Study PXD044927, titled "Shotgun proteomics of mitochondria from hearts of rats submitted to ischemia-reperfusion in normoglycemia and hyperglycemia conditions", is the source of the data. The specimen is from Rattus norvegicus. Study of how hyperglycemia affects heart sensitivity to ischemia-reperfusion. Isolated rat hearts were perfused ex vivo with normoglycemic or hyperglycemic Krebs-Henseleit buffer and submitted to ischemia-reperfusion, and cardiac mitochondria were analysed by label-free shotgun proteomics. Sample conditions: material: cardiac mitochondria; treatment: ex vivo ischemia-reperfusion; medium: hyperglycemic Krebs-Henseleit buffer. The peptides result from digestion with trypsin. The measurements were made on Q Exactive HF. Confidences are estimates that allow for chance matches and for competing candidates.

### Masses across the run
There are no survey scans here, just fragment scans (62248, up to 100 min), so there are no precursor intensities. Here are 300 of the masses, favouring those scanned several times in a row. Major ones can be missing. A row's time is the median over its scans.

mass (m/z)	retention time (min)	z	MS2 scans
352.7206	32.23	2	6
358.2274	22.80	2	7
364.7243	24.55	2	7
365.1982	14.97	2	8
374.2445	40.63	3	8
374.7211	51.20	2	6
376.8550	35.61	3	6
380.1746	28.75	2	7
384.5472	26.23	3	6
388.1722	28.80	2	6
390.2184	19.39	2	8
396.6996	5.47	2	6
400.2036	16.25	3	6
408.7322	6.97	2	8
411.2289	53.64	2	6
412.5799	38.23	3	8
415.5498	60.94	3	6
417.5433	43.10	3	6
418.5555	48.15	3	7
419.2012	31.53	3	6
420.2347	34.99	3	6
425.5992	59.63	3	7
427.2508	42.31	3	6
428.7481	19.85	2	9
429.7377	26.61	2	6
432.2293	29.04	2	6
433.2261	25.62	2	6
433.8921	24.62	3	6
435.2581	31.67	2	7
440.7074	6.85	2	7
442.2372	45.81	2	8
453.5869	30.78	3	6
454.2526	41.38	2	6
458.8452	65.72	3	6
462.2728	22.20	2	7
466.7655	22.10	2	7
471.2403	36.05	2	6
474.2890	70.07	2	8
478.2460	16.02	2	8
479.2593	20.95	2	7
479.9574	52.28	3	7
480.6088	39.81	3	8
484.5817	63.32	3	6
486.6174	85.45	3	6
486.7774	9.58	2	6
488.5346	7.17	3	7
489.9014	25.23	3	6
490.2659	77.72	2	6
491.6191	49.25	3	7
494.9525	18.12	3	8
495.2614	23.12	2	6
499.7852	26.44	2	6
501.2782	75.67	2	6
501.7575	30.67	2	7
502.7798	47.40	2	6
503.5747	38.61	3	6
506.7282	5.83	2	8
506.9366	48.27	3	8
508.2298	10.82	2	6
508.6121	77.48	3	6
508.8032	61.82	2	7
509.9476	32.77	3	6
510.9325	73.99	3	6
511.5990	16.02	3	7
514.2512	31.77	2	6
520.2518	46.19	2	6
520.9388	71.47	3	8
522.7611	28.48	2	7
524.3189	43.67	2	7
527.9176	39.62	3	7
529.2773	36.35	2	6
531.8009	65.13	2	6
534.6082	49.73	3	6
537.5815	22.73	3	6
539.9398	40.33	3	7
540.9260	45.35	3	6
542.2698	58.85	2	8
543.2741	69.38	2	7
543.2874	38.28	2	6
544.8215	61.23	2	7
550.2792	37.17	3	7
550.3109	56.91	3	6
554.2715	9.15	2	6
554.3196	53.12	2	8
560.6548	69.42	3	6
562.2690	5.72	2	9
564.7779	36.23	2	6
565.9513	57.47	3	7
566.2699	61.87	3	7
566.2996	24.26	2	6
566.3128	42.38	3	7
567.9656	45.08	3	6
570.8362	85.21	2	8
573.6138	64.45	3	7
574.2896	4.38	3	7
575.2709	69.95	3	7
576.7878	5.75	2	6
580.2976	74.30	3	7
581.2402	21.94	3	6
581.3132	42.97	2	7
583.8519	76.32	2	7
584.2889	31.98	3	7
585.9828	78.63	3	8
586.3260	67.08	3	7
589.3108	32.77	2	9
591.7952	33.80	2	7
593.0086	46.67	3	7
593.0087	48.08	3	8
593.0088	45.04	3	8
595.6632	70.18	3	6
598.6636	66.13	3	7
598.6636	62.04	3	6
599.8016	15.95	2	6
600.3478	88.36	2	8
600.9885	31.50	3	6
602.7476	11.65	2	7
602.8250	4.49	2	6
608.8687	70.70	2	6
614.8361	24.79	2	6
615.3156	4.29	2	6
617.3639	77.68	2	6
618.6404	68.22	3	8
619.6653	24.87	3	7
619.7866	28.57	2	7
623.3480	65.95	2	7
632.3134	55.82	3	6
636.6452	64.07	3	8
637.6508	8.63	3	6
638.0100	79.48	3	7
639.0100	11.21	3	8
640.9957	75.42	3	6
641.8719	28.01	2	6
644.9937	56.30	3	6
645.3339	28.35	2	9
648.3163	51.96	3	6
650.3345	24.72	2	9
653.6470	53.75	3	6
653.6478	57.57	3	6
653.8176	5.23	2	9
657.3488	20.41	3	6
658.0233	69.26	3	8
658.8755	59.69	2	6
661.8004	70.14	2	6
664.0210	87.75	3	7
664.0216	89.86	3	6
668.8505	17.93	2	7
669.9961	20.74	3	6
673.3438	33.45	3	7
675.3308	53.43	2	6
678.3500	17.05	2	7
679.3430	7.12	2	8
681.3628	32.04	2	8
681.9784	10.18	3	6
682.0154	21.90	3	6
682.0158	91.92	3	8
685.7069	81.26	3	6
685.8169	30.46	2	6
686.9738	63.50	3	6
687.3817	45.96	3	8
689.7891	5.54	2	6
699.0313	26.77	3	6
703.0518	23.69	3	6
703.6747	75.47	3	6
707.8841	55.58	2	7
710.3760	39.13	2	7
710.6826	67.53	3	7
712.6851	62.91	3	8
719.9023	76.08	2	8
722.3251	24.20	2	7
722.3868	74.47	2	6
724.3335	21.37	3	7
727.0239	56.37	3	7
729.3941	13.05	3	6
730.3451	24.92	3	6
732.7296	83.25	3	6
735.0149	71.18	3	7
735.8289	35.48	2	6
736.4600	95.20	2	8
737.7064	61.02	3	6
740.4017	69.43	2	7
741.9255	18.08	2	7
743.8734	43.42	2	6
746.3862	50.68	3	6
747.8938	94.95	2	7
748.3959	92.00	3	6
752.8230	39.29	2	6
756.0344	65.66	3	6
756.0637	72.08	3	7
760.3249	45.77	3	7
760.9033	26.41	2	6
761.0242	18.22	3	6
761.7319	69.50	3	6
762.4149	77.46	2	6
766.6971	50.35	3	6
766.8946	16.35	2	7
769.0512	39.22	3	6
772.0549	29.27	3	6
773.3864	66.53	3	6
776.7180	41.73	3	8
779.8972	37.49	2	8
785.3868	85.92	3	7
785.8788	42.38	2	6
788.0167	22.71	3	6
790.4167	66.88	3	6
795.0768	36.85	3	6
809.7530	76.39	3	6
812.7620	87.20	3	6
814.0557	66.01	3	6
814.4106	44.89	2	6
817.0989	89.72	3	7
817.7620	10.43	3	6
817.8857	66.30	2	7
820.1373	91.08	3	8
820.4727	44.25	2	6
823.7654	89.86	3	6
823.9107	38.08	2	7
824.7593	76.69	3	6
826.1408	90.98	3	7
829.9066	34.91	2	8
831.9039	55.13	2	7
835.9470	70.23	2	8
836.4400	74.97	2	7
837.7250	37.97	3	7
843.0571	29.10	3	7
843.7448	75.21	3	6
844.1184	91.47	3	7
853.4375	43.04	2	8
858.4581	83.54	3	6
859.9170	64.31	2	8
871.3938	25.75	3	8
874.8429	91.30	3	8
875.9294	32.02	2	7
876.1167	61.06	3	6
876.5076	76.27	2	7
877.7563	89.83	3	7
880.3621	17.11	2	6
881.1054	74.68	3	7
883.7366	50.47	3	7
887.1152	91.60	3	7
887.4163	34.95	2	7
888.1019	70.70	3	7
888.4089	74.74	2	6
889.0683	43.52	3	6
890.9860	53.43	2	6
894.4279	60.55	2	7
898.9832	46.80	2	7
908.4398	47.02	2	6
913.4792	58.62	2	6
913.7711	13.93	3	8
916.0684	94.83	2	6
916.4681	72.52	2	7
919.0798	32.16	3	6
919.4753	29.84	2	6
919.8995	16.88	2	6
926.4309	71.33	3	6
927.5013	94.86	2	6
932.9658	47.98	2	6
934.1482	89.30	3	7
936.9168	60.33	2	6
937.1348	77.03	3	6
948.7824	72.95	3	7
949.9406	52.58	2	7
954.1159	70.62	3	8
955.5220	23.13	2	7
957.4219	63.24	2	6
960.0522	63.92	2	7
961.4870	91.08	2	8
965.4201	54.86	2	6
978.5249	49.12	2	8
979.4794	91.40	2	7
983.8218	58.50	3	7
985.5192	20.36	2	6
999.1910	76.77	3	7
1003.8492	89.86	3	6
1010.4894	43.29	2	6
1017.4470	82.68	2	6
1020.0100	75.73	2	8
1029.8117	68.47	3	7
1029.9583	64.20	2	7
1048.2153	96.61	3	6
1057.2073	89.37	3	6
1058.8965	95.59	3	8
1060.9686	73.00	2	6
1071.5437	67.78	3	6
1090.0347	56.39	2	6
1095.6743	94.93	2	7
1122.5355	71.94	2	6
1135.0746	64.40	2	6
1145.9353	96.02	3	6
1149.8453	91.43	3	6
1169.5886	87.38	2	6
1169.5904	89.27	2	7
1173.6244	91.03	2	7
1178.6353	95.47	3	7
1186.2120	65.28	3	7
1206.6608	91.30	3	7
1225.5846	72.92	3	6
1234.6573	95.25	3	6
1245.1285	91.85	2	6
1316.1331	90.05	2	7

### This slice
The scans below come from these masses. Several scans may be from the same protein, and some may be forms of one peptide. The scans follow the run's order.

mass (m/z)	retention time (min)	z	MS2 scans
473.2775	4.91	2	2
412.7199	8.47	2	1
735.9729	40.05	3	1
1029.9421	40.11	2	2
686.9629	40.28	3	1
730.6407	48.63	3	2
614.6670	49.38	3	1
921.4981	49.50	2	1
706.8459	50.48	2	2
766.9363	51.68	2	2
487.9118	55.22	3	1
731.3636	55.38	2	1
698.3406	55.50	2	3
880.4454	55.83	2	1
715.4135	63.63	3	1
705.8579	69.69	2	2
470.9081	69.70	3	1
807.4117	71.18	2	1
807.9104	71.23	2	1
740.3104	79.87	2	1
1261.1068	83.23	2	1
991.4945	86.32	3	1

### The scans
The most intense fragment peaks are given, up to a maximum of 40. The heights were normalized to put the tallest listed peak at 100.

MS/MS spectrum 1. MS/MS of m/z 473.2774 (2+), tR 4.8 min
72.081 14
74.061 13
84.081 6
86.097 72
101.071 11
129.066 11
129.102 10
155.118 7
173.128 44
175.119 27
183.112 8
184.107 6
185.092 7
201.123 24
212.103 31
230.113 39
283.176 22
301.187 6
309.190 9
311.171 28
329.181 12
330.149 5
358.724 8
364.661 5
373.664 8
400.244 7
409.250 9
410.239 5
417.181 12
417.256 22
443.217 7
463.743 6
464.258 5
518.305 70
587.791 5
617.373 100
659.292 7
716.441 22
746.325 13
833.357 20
Matched peaks:
175.119	y1+
417.256	y4+
518.305	y5+
617.373	y6+
309.190	y6++
716.441	y7+
358.724	y7++
409.250	y8++
129.066	b2+
230.113	b3+
329.181	b4+
400.244	y8-H2O++
212.103	b3-H2O+
311.171	b4-H2O+
410.239	b5-H2O+
101.071	a2+
301.187	a4+
173.128	int TV-CO
183.112	int TV-H2O
201.123	int TV
72.081	imm. V
74.061	imm. T
84.081	imm. K-NH3
Hits:
#1 GATVVTGGKR (high, 99%)

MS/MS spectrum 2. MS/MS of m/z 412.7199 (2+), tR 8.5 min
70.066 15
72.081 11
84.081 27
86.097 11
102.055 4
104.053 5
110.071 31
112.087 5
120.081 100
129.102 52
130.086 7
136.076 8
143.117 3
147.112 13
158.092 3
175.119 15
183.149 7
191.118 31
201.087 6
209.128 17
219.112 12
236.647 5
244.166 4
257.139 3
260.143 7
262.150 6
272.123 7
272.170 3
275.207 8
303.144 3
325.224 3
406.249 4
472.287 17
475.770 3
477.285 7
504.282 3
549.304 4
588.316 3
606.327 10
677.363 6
Matched peaks:
147.112	y1+
275.207	y2+
406.249	y3+
477.285	y4+
606.327	y5+
677.363	y6+
219.112	b2+
129.102	y1-H2O+
130.086	y1-NH3+
588.316	y5-H2O+
191.118	a2+
201.087	int AE
260.143	int MK
272.123	int AEA
84.081	imm. K-NH3
102.055	imm. E
104.053	imm. M
120.081	imm. F
Hits:
#1 FAEAMKK (high, 99%)

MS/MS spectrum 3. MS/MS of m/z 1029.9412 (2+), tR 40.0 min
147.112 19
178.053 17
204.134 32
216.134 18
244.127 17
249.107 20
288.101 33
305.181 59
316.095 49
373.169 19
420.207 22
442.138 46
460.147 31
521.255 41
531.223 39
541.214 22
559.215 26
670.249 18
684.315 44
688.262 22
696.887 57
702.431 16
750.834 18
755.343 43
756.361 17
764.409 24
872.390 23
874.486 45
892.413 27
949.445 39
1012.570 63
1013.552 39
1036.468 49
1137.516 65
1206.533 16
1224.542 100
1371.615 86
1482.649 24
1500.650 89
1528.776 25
Matched peaks:
147.112	y1+
204.134	y2+
305.181	y3+
420.207	y4+
521.255	y5+
684.315	y6+
892.413	y8+
949.445	y9+
1036.468	y10+
1137.516	y11+
1224.542	y12+
1371.615	y13+
1500.650	y14+
750.834	y14++
872.390	y17++
316.095	b2+
460.147	b4+
559.215	b5+
688.262	b6+
1206.533	y12-H2O+
1482.649	y14-H2O+
442.138	b4-H2O+
670.249	b6-H2O+
288.101	a2+
531.223	a5+
244.127	int SGV
373.169	int SGVE
Hits:
#1 SC(nem)SGVEFSTSGHAYTDTGK (high, 99%)

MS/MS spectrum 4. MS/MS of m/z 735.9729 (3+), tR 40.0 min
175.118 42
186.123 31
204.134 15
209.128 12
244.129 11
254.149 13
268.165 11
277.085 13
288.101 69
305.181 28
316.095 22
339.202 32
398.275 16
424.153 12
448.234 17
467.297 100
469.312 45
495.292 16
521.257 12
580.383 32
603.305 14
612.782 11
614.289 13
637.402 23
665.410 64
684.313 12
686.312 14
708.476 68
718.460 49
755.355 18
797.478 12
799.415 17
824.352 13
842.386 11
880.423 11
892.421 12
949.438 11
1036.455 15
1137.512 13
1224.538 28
Matched peaks:
204.134	y2+
305.181	y3+
521.257	y5+
684.313	y6+
755.355	y7+
892.421	y8+
949.438	y9+
1036.455	y10+
1137.512	y11+
1224.538	y12+
612.782	y12++
686.312	y13++
824.352	y15++
316.095	b2+
186.123	y2-H2O+
288.101	a2+
244.129	int SGV
424.153	int M(ox)EF
Hits:
#1 SC(nem)SGVM(ox)EFSTSGHAYTDTGK (high, 99%)

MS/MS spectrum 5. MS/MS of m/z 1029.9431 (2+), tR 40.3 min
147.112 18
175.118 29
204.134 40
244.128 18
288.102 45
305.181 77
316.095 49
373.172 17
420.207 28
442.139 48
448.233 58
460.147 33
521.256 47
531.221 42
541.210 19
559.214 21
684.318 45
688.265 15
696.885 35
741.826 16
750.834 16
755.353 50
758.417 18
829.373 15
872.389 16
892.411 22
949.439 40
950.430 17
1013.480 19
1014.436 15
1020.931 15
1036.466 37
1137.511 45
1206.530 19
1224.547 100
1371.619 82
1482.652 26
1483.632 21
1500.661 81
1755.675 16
The same precursor as scan 3 and at about the same time. The peaks in common include scan 3's y9+, y10+, y11+, y12+, y13+, y14+, y14++ and y17++.
Matched peaks:
147.112	y1+
204.134	y2+
305.181	y3+
420.207	y4+
521.256	y5+
684.318	y6+
755.353	y7+
892.411	y8+
949.439	y9+
1036.466	y10+
1137.511	y11+
1224.547	y12+
1371.619	y13+
1500.661	y14+
750.834	y14++
872.389	y17++
316.095	b2+
460.147	b4+
559.214	b5+
688.265	b6+
1206.530	y12-H2O+
1482.652	y14-H2O+
1483.632	y14-NH3+
741.826	y14-H2O++
442.139	b4-H2O+
541.210	b5-H2O+
288.102	a2+
531.221	a5+
1020.931	parent-H2O++
244.128	int SGV
373.172	int SGVE
Hits:
#1 SC(nem)SGVEFSTSGHAYTDTGK (high, 99%)

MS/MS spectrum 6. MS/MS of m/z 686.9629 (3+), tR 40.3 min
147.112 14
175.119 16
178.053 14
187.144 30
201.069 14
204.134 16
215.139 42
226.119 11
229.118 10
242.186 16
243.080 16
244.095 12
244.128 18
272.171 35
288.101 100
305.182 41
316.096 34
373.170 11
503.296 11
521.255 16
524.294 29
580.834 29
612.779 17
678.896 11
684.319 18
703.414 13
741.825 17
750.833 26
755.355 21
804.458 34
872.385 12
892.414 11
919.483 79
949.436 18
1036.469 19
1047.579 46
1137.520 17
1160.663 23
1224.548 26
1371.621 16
The same neutral mass as scan 3, in a different charge state and at about the same time. Shared peaks include that scan's y8+, y9+, y10+, y11+, y12+, y13+, y14++ and y17++.
Matched peaks:
147.112	y1+
204.134	y2+
305.182	y3+
521.255	y5+
684.319	y6+
755.355	y7+
892.414	y8+
949.436	y9+
1036.469	y10+
1137.520	y11+
1224.548	y12+
612.779	y12++
1371.621	y13+
750.833	y14++
872.385	y17++
316.096	b2+
741.825	y14-H2O++
288.101	a2+
226.119	int SGV-H2O
229.118	int VE
244.128	int SGV
373.170	int SGVE
Hits:
#1 SC(nem)SGVEFSTSGHAYTDTGK (high, 99%)
Apparently also in the isolation window: TLLKDTTVTGLGR (2+), giving y1+ 175.119, b2+ 215.139, y5+ 503.296, y7+ 703.414, y8+ 804.458, y9+ 919.483, y10+ 1047.579, y11+ 1160.663

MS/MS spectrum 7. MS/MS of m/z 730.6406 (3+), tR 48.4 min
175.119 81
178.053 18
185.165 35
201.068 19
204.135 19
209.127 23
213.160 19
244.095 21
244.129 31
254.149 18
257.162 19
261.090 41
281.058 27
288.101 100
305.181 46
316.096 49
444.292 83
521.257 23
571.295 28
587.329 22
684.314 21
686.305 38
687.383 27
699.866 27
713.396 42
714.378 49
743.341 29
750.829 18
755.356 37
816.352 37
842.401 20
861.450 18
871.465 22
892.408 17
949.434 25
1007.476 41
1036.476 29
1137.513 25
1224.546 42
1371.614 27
Against scan 4, this peptide measures about 16.00 Da lighter. Recurring here: scan 4's y6+, y7+, y8+, y9+, y10+, y11+, y12+ and y13++. Moved by the same mass, divided by the ion's charge: that scan's y15++ to 816.352.
Matched peaks:
204.135	y2+
305.181	y3+
521.257	y5+
684.314	y6+
755.356	y7+
892.408	y8+
949.434	y9+
1036.476	y10+
1137.513	y11+
1224.546	y12+
1371.614	y13+
686.305	y13++
750.829	y14++
816.352	y15++
316.096	b2+
288.101	a2+
244.129	int SGV
261.090	int ME
Hits:
#1 SC(nem)SGVMEFSTSGHAYTDTGK (high, 99%)

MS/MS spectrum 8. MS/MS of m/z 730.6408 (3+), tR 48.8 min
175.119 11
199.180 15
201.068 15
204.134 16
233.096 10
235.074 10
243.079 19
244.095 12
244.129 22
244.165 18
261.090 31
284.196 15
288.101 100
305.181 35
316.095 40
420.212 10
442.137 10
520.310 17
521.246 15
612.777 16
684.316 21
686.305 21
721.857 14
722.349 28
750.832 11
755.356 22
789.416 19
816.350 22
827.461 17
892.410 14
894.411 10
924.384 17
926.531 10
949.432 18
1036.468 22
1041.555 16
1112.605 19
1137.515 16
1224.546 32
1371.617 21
The same precursor as scan 7 and at about the same time. The peaks in common include that scan's y9+, y10+, y11+, y12+, y13+, y13++, y14++ and y15++.
Matched peaks:
204.134	y2+
305.181	y3+
420.212	y4+
684.316	y6+
755.356	y7+
892.410	y8+
949.432	y9+
1036.468	y10+
1137.515	y11+
1224.546	y12+
612.777	y12++
1371.617	y13+
686.305	y13++
750.832	y14++
816.350	y15++
316.095	b2+
442.137	b4-H2O+
288.101	a2+
233.096	int ME-CO
243.079	int ME-H2O
244.129	int SGV
261.090	int ME
Hits:
#1 SC(nem)SGVMEFSTSGHAYTDTGK (high, 99%)

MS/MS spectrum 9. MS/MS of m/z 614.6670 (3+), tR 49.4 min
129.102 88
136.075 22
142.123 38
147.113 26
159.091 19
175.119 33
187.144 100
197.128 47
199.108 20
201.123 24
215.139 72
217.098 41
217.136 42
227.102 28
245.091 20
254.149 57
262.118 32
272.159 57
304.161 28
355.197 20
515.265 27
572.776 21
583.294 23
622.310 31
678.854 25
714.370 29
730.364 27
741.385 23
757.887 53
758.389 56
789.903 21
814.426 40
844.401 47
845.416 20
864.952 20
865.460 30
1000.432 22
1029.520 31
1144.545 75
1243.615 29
Matched peaks:
147.113	y1+
583.294	y6+
730.364	y7+
844.401	y8+
1029.520	y10+
515.265	y10++
1144.545	y11+
572.776	y11++
1243.615	y12+
622.310	y12++
678.854	y13++
714.370	y14++
757.887	y15++
814.426	y16++
864.952	y17++
215.139	b2+
129.102	y1-H2O+
197.128	b2-H2O+
187.144	a2+
201.123	int LS
254.149	int LSA-H2O
262.118	int NF
272.159	int LSA
758.389	y15++ isotope
865.460	y17++ isotope
Hits:
#1 LTLSALVDGKNFNAGGHK (high, 99%)

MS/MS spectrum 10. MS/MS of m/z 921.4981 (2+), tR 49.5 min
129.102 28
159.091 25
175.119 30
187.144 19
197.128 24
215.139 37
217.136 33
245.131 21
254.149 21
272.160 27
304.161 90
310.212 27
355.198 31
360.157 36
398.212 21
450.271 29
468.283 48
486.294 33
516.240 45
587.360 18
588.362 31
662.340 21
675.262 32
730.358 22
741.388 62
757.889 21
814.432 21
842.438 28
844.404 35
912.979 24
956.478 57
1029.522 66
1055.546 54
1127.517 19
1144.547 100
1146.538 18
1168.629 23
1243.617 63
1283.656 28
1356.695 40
The same neutral mass as scan 9, in a different charge state and at about the same time. Shared peaks include that scan's b2+, y7+, y8+, y10+, y11+, y12+, y15++ and y16++.
Matched peaks:
398.212	y4+
730.358	y7+
844.404	y8+
1029.522	y10+
1144.547	y11+
1243.617	y12+
1356.695	y13+
757.889	y15++
814.432	y16++
215.139	b2+
486.294	b5+
129.102	y1-H2O+
1127.517	y11-NH3+
197.128	b2-H2O+
310.212	b3-H2O+
468.283	b5-H2O+
187.144	a2+
912.979	parent-NH3++
254.149	int LSA-H2O
272.160	int LSA
Hits:
#1 LTLSALVDGKNFNAGGHK (high, 99%)
Apparently also in the isolation window: MLDAEDIVNTPKPDER (2+), giving y1+ 175.119, b2+ 245.131, y2+ 304.161, b3+ 360.157, y4+ 516.240, b6+ 675.262, y6+ 741.388, y7+ 842.438, y8+ 956.478, y9+ 1055.546, y10+ 1168.629, y11+ 1283.656

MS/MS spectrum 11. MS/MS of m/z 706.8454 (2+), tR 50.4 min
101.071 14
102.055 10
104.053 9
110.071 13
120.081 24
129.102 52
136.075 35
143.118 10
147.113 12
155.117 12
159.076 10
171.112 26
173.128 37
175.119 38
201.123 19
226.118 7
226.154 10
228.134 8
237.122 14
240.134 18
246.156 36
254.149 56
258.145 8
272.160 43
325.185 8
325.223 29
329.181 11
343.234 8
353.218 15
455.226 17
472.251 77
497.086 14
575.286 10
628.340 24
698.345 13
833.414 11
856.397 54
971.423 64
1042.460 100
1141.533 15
Matched peaks:
175.119	y1+
246.156	y2+
472.251	y4+
628.340	y6+
856.397	y7+
971.423	y8+
1042.460	y9+
1141.533	y10+
171.112	b2+
272.160	b3+
455.226	y4-NH3+
254.149	b3-H2O+
353.218	b4-H2O+
143.118	a2+
159.076	int GT
173.128	int TV-CO
201.123	int TV
240.134	int GTV-H2O
258.145	int GTV
329.181	int GTVA
102.055	imm. E
Hits:
#1 LGTVADC(nem)GVPEAR (high, 99%)

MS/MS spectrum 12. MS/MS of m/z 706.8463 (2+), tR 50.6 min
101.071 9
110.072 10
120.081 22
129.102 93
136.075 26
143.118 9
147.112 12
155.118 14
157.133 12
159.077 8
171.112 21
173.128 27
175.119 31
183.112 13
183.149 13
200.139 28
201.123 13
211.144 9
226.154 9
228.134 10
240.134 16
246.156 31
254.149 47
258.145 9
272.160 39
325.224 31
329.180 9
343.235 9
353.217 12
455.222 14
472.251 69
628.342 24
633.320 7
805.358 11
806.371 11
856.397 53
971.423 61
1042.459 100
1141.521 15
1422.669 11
The same precursor as scan 11 and at about the same time. Shared peaks include that scan's y1+, y2+, y4+, y6+, y7+, y8+, y9+ and y10+.
Matched peaks:
175.119	y1+
246.156	y2+
472.251	y4+
628.342	y6+
856.397	y7+
971.423	y8+
1042.459	y9+
1141.521	y10+
171.112	b2+
272.160	b3+
455.222	y4-NH3+
254.149	b3-H2O+
353.217	b4-H2O+
143.118	a2+
159.077	int GT
173.128	int TV-CO
183.112	int TV-H2O
201.123	int TV
240.134	int GTV-H2O
258.145	int GTV
329.180	int GTVA
Hits:
#1 LGTVADC(nem)GVPEAR (high, 99%)

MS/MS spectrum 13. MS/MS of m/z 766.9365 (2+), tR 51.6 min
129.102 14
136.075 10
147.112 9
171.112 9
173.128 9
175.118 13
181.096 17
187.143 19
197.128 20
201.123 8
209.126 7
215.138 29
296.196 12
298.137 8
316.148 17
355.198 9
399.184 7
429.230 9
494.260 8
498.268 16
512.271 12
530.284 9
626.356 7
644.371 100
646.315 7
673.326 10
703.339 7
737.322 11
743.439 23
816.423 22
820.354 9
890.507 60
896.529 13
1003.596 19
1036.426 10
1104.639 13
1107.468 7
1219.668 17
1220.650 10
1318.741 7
Matched peaks:
147.112	y1+
644.371	y6+
743.439	y7+
890.507	y8+
1003.596	y9+
1104.639	y10+
1219.668	y11+
1318.741	y12+
215.138	b2+
429.230	b4+
530.284	b5+
129.102	y1-H2O+
626.356	y6-H2O+
197.128	b2-H2O+
296.196	b3-H2O+
512.271	b5-H2O+
187.143	a2+
173.128	int TV-CO
201.123	int TV
298.137	int TVD-H2O
316.148	int TVD
498.268	int PNTGK
Hits:
#1 LTVDTIFVPNTGKK (high, 99%)

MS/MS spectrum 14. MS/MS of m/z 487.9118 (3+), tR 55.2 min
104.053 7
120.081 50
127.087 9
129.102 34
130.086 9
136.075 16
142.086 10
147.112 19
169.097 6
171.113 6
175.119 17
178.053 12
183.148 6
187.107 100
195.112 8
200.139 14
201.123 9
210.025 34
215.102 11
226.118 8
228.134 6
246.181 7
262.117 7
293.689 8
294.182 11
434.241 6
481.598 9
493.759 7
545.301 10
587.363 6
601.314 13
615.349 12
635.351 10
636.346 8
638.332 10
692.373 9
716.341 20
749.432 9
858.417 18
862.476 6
Matched peaks:
147.112	y1+
246.181	y2+
434.241	y4+
638.332	y6+
858.417	y8+
493.759	y9++
215.102	b2+
129.102	y1-H2O+
130.086	y1-NH3+
187.107	a2+
262.117	int FN
104.053	imm. M
120.081	imm. F
136.075	imm. Y
Hits:
#1 DVFNKGYGFGMVK (high, 99%)

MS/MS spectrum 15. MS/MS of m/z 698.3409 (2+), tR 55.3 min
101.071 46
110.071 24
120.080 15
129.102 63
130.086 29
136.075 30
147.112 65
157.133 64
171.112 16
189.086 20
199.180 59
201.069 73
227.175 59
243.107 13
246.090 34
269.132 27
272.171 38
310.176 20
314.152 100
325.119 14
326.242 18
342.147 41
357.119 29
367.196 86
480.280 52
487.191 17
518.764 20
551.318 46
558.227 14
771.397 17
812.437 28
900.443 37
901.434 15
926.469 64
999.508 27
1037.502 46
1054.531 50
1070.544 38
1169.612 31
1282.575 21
Matched peaks:
147.112	y1+
310.176	y2+
367.196	y3+
480.280	y4+
551.318	y5+
812.437	y7+
926.469	y8+
1054.531	y9+
1282.575	y10+
342.147	b2+
129.102	y1-H2O+
130.086	y1-NH3+
1037.502	y9-NH3+
314.152	a2+
171.112	int LG
243.107	int QN
357.119	int C(nem)Q
101.071	imm. Q
120.080	imm. F
136.075	imm. Y
Hits:
#1 LC(nem)QNNFALGYK (high, 99%)
Apparently also in the isolation window: LIVAVEQEEIPR (2+), giving b2+ 227.175, y2+ 272.171, b3+ 326.242, y6+ 771.397, y7+ 900.443, y8+ 999.508, y9+ 1070.544, y10+ 1169.612

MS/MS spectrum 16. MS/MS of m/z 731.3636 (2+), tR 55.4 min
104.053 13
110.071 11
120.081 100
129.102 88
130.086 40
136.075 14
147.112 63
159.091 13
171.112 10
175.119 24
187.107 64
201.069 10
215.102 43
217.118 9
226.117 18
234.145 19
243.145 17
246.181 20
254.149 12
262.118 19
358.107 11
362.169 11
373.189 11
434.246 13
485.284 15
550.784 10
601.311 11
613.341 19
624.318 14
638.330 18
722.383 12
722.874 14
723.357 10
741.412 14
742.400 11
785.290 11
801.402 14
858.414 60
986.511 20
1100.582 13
Same neutral mass as scan 14, in a different charge state and at about the same time. Shared peaks include that scan's b2+, y1+, y2+, y4+, y6+ and y8+.
Matched peaks:
147.112	y1+
246.181	y2+
434.246	y4+
638.330	y6+
801.402	y7+
858.414	y8+
986.511	y9+
550.784	y10++
624.318	y11++
215.102	b2+
362.169	b3+
129.102	y1-H2O+
130.086	y1-NH3+
187.107	a2+
243.145	int NK
262.118	int FN
104.053	imm. M
120.081	imm. F
136.075	imm. Y
Hits:
#1 DVFNKGYGFGMVK (high, 99%)

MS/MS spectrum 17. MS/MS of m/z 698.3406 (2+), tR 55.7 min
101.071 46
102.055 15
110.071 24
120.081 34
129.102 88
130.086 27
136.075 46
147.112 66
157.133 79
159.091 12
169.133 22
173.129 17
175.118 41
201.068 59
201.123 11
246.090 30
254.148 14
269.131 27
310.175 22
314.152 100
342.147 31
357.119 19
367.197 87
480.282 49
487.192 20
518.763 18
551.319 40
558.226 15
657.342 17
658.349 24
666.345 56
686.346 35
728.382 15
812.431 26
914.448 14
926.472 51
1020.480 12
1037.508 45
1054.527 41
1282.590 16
Same precursor as scan 15 and at about the same time. Shared peaks include scan 15's y2+, y3+, y4+, y5+, y7+, y8+, y9+ and y10+.
Matched peaks:
147.112	y1+
310.175	y2+
367.197	y3+
480.282	y4+
551.319	y5+
812.431	y7+
926.472	y8+
1054.527	y9+
1282.590	y10+
342.147	b2+
129.102	y1-H2O+
130.086	y1-NH3+
1037.508	y9-NH3+
314.152	a2+
101.071	imm. Q
120.081	imm. F
136.075	imm. Y
Hits:
#1 LC(nem)QNNFALGYK (high, 99%)

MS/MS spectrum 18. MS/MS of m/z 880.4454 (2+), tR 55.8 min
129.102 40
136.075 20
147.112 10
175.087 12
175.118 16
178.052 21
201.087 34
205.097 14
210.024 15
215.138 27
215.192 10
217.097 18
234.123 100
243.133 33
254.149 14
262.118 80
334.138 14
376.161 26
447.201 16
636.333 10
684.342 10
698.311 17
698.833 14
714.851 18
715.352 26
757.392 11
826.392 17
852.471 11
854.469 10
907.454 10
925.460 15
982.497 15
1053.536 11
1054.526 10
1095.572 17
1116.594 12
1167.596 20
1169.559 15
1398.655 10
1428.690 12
Matched peaks:
262.118	b2+
376.161	b3+
447.201	b4+
698.311	b7+
826.392	b8+
925.460	b9+
982.497	b10+
1095.572	b11+
1428.690	b14+
714.851	b14++
201.087	y2-H2O+
684.342	y14-NH3++
907.454	b9-H2O+
234.123	a2+
205.097	int GF
215.138	int EL-CO
243.133	int EL
334.138	int GFE
715.352	b14++ isotope
Hits:
#1 NFNAGGHKVGLGFELEA (high, 99%)

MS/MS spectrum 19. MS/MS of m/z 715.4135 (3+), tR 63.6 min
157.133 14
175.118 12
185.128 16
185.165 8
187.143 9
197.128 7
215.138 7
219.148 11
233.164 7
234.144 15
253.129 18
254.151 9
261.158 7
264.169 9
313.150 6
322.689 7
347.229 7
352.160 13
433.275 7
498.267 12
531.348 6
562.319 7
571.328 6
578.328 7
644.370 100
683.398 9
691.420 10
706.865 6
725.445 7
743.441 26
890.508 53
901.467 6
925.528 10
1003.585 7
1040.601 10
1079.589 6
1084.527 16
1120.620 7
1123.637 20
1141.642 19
Relative to scan 13, this peptide measures about 611.36 Da heavier. Recurring here: that scan's y6+, y7+, y8+ and y9+. Shifted by that mass: scan 13's b4+ to 1040.601 (b10+ here), b5+ to 1141.642 (b11+ here).
Matched peaks:
433.275	y4+
644.370	y6+
322.689	y6++
743.441	y7+
890.508	y8+
1003.585	y9+
185.128	b2+
725.445	b7+
1040.601	b10+
1141.642	b11+
571.328	b11++
1123.637	b11-H2O+
562.319	b11-H2O++
157.133	a2+
187.143	int LT-CO
197.128	int VP
215.138	int LT
233.164	int IF-CO
261.158	int IF
313.150	int PNT
498.267	int PNTGK
Hits:
#1 LAEGLKLTVDTIFVPNTGKK (fairly high, 90%)

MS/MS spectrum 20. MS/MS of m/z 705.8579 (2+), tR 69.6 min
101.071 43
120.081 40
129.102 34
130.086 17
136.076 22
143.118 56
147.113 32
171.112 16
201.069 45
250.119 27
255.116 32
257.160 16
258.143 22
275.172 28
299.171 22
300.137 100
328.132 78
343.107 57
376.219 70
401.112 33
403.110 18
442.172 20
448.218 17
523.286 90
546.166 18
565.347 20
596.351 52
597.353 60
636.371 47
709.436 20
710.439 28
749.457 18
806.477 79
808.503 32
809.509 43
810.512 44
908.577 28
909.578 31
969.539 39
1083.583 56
Matched peaks:
147.113	y1+
275.172	y2+
376.219	y3+
523.286	y4+
636.371	y5+
749.457	y6+
806.477	y7+
969.539	y8+
1083.583	y9+
328.132	b2+
442.172	b3+
129.102	y1-H2O+
130.086	y1-NH3+
257.160	y2-H2O+
258.143	y2-NH3+
300.137	a2+
143.118	int GL-CO
171.112	int GL
343.107	int C(nem)N
448.218	int NYGL
101.071	imm. Q
120.081	imm. F
136.076	imm. Y
Hits:
#1 VC(nem)NYGLIFTQK (high, 99%)

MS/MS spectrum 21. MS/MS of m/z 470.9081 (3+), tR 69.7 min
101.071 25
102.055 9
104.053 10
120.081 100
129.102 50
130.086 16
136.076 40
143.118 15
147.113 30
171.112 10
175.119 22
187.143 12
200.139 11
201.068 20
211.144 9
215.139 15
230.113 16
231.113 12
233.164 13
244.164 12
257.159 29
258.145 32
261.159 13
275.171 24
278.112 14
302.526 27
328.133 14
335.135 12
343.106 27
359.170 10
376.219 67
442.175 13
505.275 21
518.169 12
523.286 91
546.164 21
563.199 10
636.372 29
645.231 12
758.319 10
Same neutral mass as scan 20, at another charge and at about the same time. Shared peaks include that scan's b2+, b3+, y1+, y2+, y3+, y4+ and y5+.
Matched peaks:
147.113	y1+
275.171	y2+
376.219	y3+
523.286	y4+
636.372	y5+
328.133	b2+
442.175	b3+
129.102	y1-H2O+
130.086	y1-NH3+
257.159	y2-H2O+
258.145	y2-NH3+
505.275	y4-H2O+
645.231	b5-NH3+
758.319	b6-NH3+
143.118	int GL-CO
171.112	int GL
230.113	int TQ
233.164	int IF-CO
261.159	int IF
278.112	int NY
335.135	int NYG
343.106	int C(nem)N
101.071	imm. Q
120.081	imm. F
136.076	imm. Y
Hits:
#1 VC(nem)NYGLIFTQK (high, 99%)

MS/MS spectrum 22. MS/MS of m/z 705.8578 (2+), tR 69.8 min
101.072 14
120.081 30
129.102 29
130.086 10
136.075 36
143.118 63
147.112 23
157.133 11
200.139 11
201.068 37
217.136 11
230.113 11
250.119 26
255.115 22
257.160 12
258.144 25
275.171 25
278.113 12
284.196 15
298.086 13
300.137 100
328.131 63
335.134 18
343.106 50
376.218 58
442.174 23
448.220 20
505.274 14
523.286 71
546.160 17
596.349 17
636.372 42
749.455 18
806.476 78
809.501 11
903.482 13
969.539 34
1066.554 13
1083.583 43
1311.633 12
Same precursor as scan 20 and at about the same time. The peaks in common include that scan's y2+, y3+, y4+, y5+, y6+, y7+, y8+ and y9+.
Matched peaks:
147.112	y1+
275.171	y2+
376.218	y3+
523.286	y4+
636.372	y5+
749.455	y6+
806.476	y7+
969.539	y8+
1083.583	y9+
1311.633	y10+
328.131	b2+
442.174	b3+
129.102	y1-H2O+
130.086	y1-NH3+
257.160	y2-H2O+
258.144	y2-NH3+
505.274	y4-H2O+
1066.554	y9-NH3+
300.137	a2+
230.113	int TQ
250.119	int NY-CO
278.113	int NY
284.196	int GLI
335.134	int NYG
343.106	int C(nem)N
448.220	int NYGL
101.072	imm. Q
120.081	imm. F
136.075	imm. Y
Hits:
#1 VC(nem)NYGLIFTQK (high, 99%)

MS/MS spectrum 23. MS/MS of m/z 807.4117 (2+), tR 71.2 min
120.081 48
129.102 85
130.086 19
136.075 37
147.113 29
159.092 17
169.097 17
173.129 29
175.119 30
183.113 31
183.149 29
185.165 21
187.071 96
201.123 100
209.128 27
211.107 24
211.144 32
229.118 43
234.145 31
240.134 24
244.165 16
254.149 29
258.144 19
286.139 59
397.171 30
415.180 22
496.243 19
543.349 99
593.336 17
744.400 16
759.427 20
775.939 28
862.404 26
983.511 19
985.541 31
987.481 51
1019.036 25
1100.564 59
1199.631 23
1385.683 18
Matched peaks:
147.113	y1+
234.145	y2+
543.349	y5+
759.427	y7+
987.481	y8+
1100.564	y9+
1199.631	y10+
229.118	b2+
286.139	b3+
415.180	b4+
129.102	y1-H2O+
130.086	y1-NH3+
211.107	b2-H2O+
397.171	b4-H2O+
496.243	b5-H2O+
201.123	a2+
258.144	a3+
183.149	int PL-CO
187.071	int GE
211.144	int PL
Hits:
#1 EVGEVLC(nem)TDPLVSK (high, 99%)

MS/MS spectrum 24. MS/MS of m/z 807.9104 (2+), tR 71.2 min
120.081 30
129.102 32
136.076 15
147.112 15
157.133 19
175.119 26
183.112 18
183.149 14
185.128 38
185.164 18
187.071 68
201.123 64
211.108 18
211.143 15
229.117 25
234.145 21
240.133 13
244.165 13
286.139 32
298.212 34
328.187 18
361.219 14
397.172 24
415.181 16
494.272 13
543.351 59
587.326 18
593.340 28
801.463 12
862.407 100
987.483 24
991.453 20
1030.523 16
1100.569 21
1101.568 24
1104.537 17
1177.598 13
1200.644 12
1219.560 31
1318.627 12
Matched peaks:
147.112	y1+
234.145	y2+
543.351	y5+
987.483	y8+
1100.569	y9+
229.117	b2+
286.139	b3+
415.181	b4+
129.102	y1-H2O+
211.108	b2-H2O+
397.172	b4-H2O+
201.123	a2+
1101.568	y9+ isotope
Hits:
#1 EVGEVLC(nem)TDPLVSK at M+1 (high, 99%)

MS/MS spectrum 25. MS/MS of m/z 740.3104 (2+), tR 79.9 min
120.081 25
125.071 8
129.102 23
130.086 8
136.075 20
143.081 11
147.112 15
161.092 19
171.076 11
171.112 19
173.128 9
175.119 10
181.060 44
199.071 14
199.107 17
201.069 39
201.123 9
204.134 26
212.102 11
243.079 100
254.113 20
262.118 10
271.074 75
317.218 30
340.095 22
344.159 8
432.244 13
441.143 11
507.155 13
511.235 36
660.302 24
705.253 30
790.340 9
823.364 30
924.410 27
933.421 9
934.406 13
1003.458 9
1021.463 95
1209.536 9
Matched peaks:
147.112	y1+
204.134	y2+
317.218	y3+
432.244	y4+
660.302	y5+
823.364	y6+
924.410	y7+
1021.463	y8+
511.235	y8++
1209.536	y10+
271.074	b1+
129.102	y1-H2O+
130.086	y1-NH3+
1003.458	y8-H2O+
340.095	b2-H2O+
441.143	b3-H2O+
243.079	a1+
171.112	int LG
199.107	int TP
507.155	int YC(nem)D
705.253	int PTYC(nem)D
136.075	imm. Y
Hits:
#1 (ac)-C(nem)STPTYC(nem)DLGK (high, 99%)

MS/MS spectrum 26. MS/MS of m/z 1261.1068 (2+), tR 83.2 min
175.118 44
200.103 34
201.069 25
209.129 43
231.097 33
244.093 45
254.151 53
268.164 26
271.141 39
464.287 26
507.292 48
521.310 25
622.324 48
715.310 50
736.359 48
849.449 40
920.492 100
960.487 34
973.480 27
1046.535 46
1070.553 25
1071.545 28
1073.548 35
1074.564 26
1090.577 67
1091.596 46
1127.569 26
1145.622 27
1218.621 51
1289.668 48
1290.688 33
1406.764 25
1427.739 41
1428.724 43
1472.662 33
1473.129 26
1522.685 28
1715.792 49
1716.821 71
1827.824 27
Matched peaks: none made
Hits: no peptide assigned

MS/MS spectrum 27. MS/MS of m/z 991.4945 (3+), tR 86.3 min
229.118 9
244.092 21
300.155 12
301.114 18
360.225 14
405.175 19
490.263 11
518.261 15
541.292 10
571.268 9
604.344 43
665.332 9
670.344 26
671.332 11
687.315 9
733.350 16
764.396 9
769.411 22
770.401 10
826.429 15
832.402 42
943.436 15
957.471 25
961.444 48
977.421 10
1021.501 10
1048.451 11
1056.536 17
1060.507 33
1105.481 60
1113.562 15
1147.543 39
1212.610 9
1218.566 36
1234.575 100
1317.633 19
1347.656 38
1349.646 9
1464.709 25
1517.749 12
Matched peaks:
360.225	y4+
604.344	y6+
832.402	y7+
961.444	y8+
1060.507	y9+
1147.543	y10+
1234.575	y11+
1347.656	y12+
1517.749	y14+
300.155	b3+
541.292	b5+
670.344	b6+
769.411	b7+
826.429	b8+
957.471	b9+
1056.536	b10+
1113.562	b11+
490.263	y5-NH3+
943.436	y8-H2O+
665.332	y12-H2O++
229.118	int EV
244.092	int NE
301.114	int NEG
Hits:
#1 VAEQLEVGMVGVNEGLISSVEC(nem)PFGGVK (high, 99%)
Apparently also in the isolation window: AAFDIFVLGAEDGC(nem)ISTK (2+), giving b4+ 405.175, b5+ 518.261, y6+ 733.350, b7+ 764.396, y8+ 977.421, y10+ 1105.481, y11+ 1218.566, y12+ 1317.633, y13+ 1464.709

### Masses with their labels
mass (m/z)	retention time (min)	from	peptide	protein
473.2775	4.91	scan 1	GATVVTGGKR	Aldh5a1
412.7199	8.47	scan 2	FAEAMKK	Aldh5a1
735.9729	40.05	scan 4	SC(nem)SGVM(ox)EFSTSGHAYTDTGK	a variant or close relative of Vdac3
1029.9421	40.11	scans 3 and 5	SC(nem)SGVEFSTSGHAYTDTGK	Vdac3
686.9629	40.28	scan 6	SC(nem)SGVEFSTSGHAYTDTGK	Vdac3
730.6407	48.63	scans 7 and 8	SC(nem)SGVMEFSTSGHAYTDTGK	a variant or close relative of Vdac3
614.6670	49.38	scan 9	LTLSALVDGKNFNAGGHK	Vdac3
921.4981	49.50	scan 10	LTLSALVDGKNFNAGGHK	Vdac3
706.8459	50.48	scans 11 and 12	LGTVADC(nem)GVPEAR	Aldh5a1
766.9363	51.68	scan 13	LTVDTIFVPNTGKK	Vdac3
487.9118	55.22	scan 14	DVFNKGYGFGMVK	Vdac3
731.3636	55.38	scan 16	DVFNKGYGFGMVK	Vdac3
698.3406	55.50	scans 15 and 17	LC(nem)QNNFALGYK	Vdac3
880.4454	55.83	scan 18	NFNAGGHKVGLGFELEA	Vdac3
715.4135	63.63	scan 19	LAEGLKLTVDTIFVPNTGKK	Vdac3
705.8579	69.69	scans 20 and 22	VC(nem)NYGLIFTQK	Vdac3
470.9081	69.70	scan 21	VC(nem)NYGLIFTQK	Vdac3
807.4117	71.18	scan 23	EVGEVLC(nem)TDPLVSK	Aldh5a1
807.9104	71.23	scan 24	EVGEVLC(nem)TDPLVSK at M+1	Aldh5a1
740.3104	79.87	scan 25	(ac)-C(nem)STPTYC(nem)DLGK	Vdac3
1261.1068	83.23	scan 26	unknown	-
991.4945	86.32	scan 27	VAEQLEVGMVGVNEGLISSVEC(nem)PFGGVK	Aldh5a1

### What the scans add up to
- Scans 1, 2, 11, 12, 23, 24 and 27: 5 peptides of Succinate-semialdehyde dehydrogenase, mitochondrial (Aldh5a1, P51650). These scans cover residues 75-87, 254-267, 348-354, 391-400 and 469-496 of its 523 residues.
- Scans 3, 4, 5, 6, 7, 8, 9, 10, 13, 14, 15, 16, 17, 18, 19, 20, 21, 22 and 25: 10 peptides of Non-selective voltage-gated ion channel VDAC3 (Vdac3, Q9R1Z0) or of its close relatives.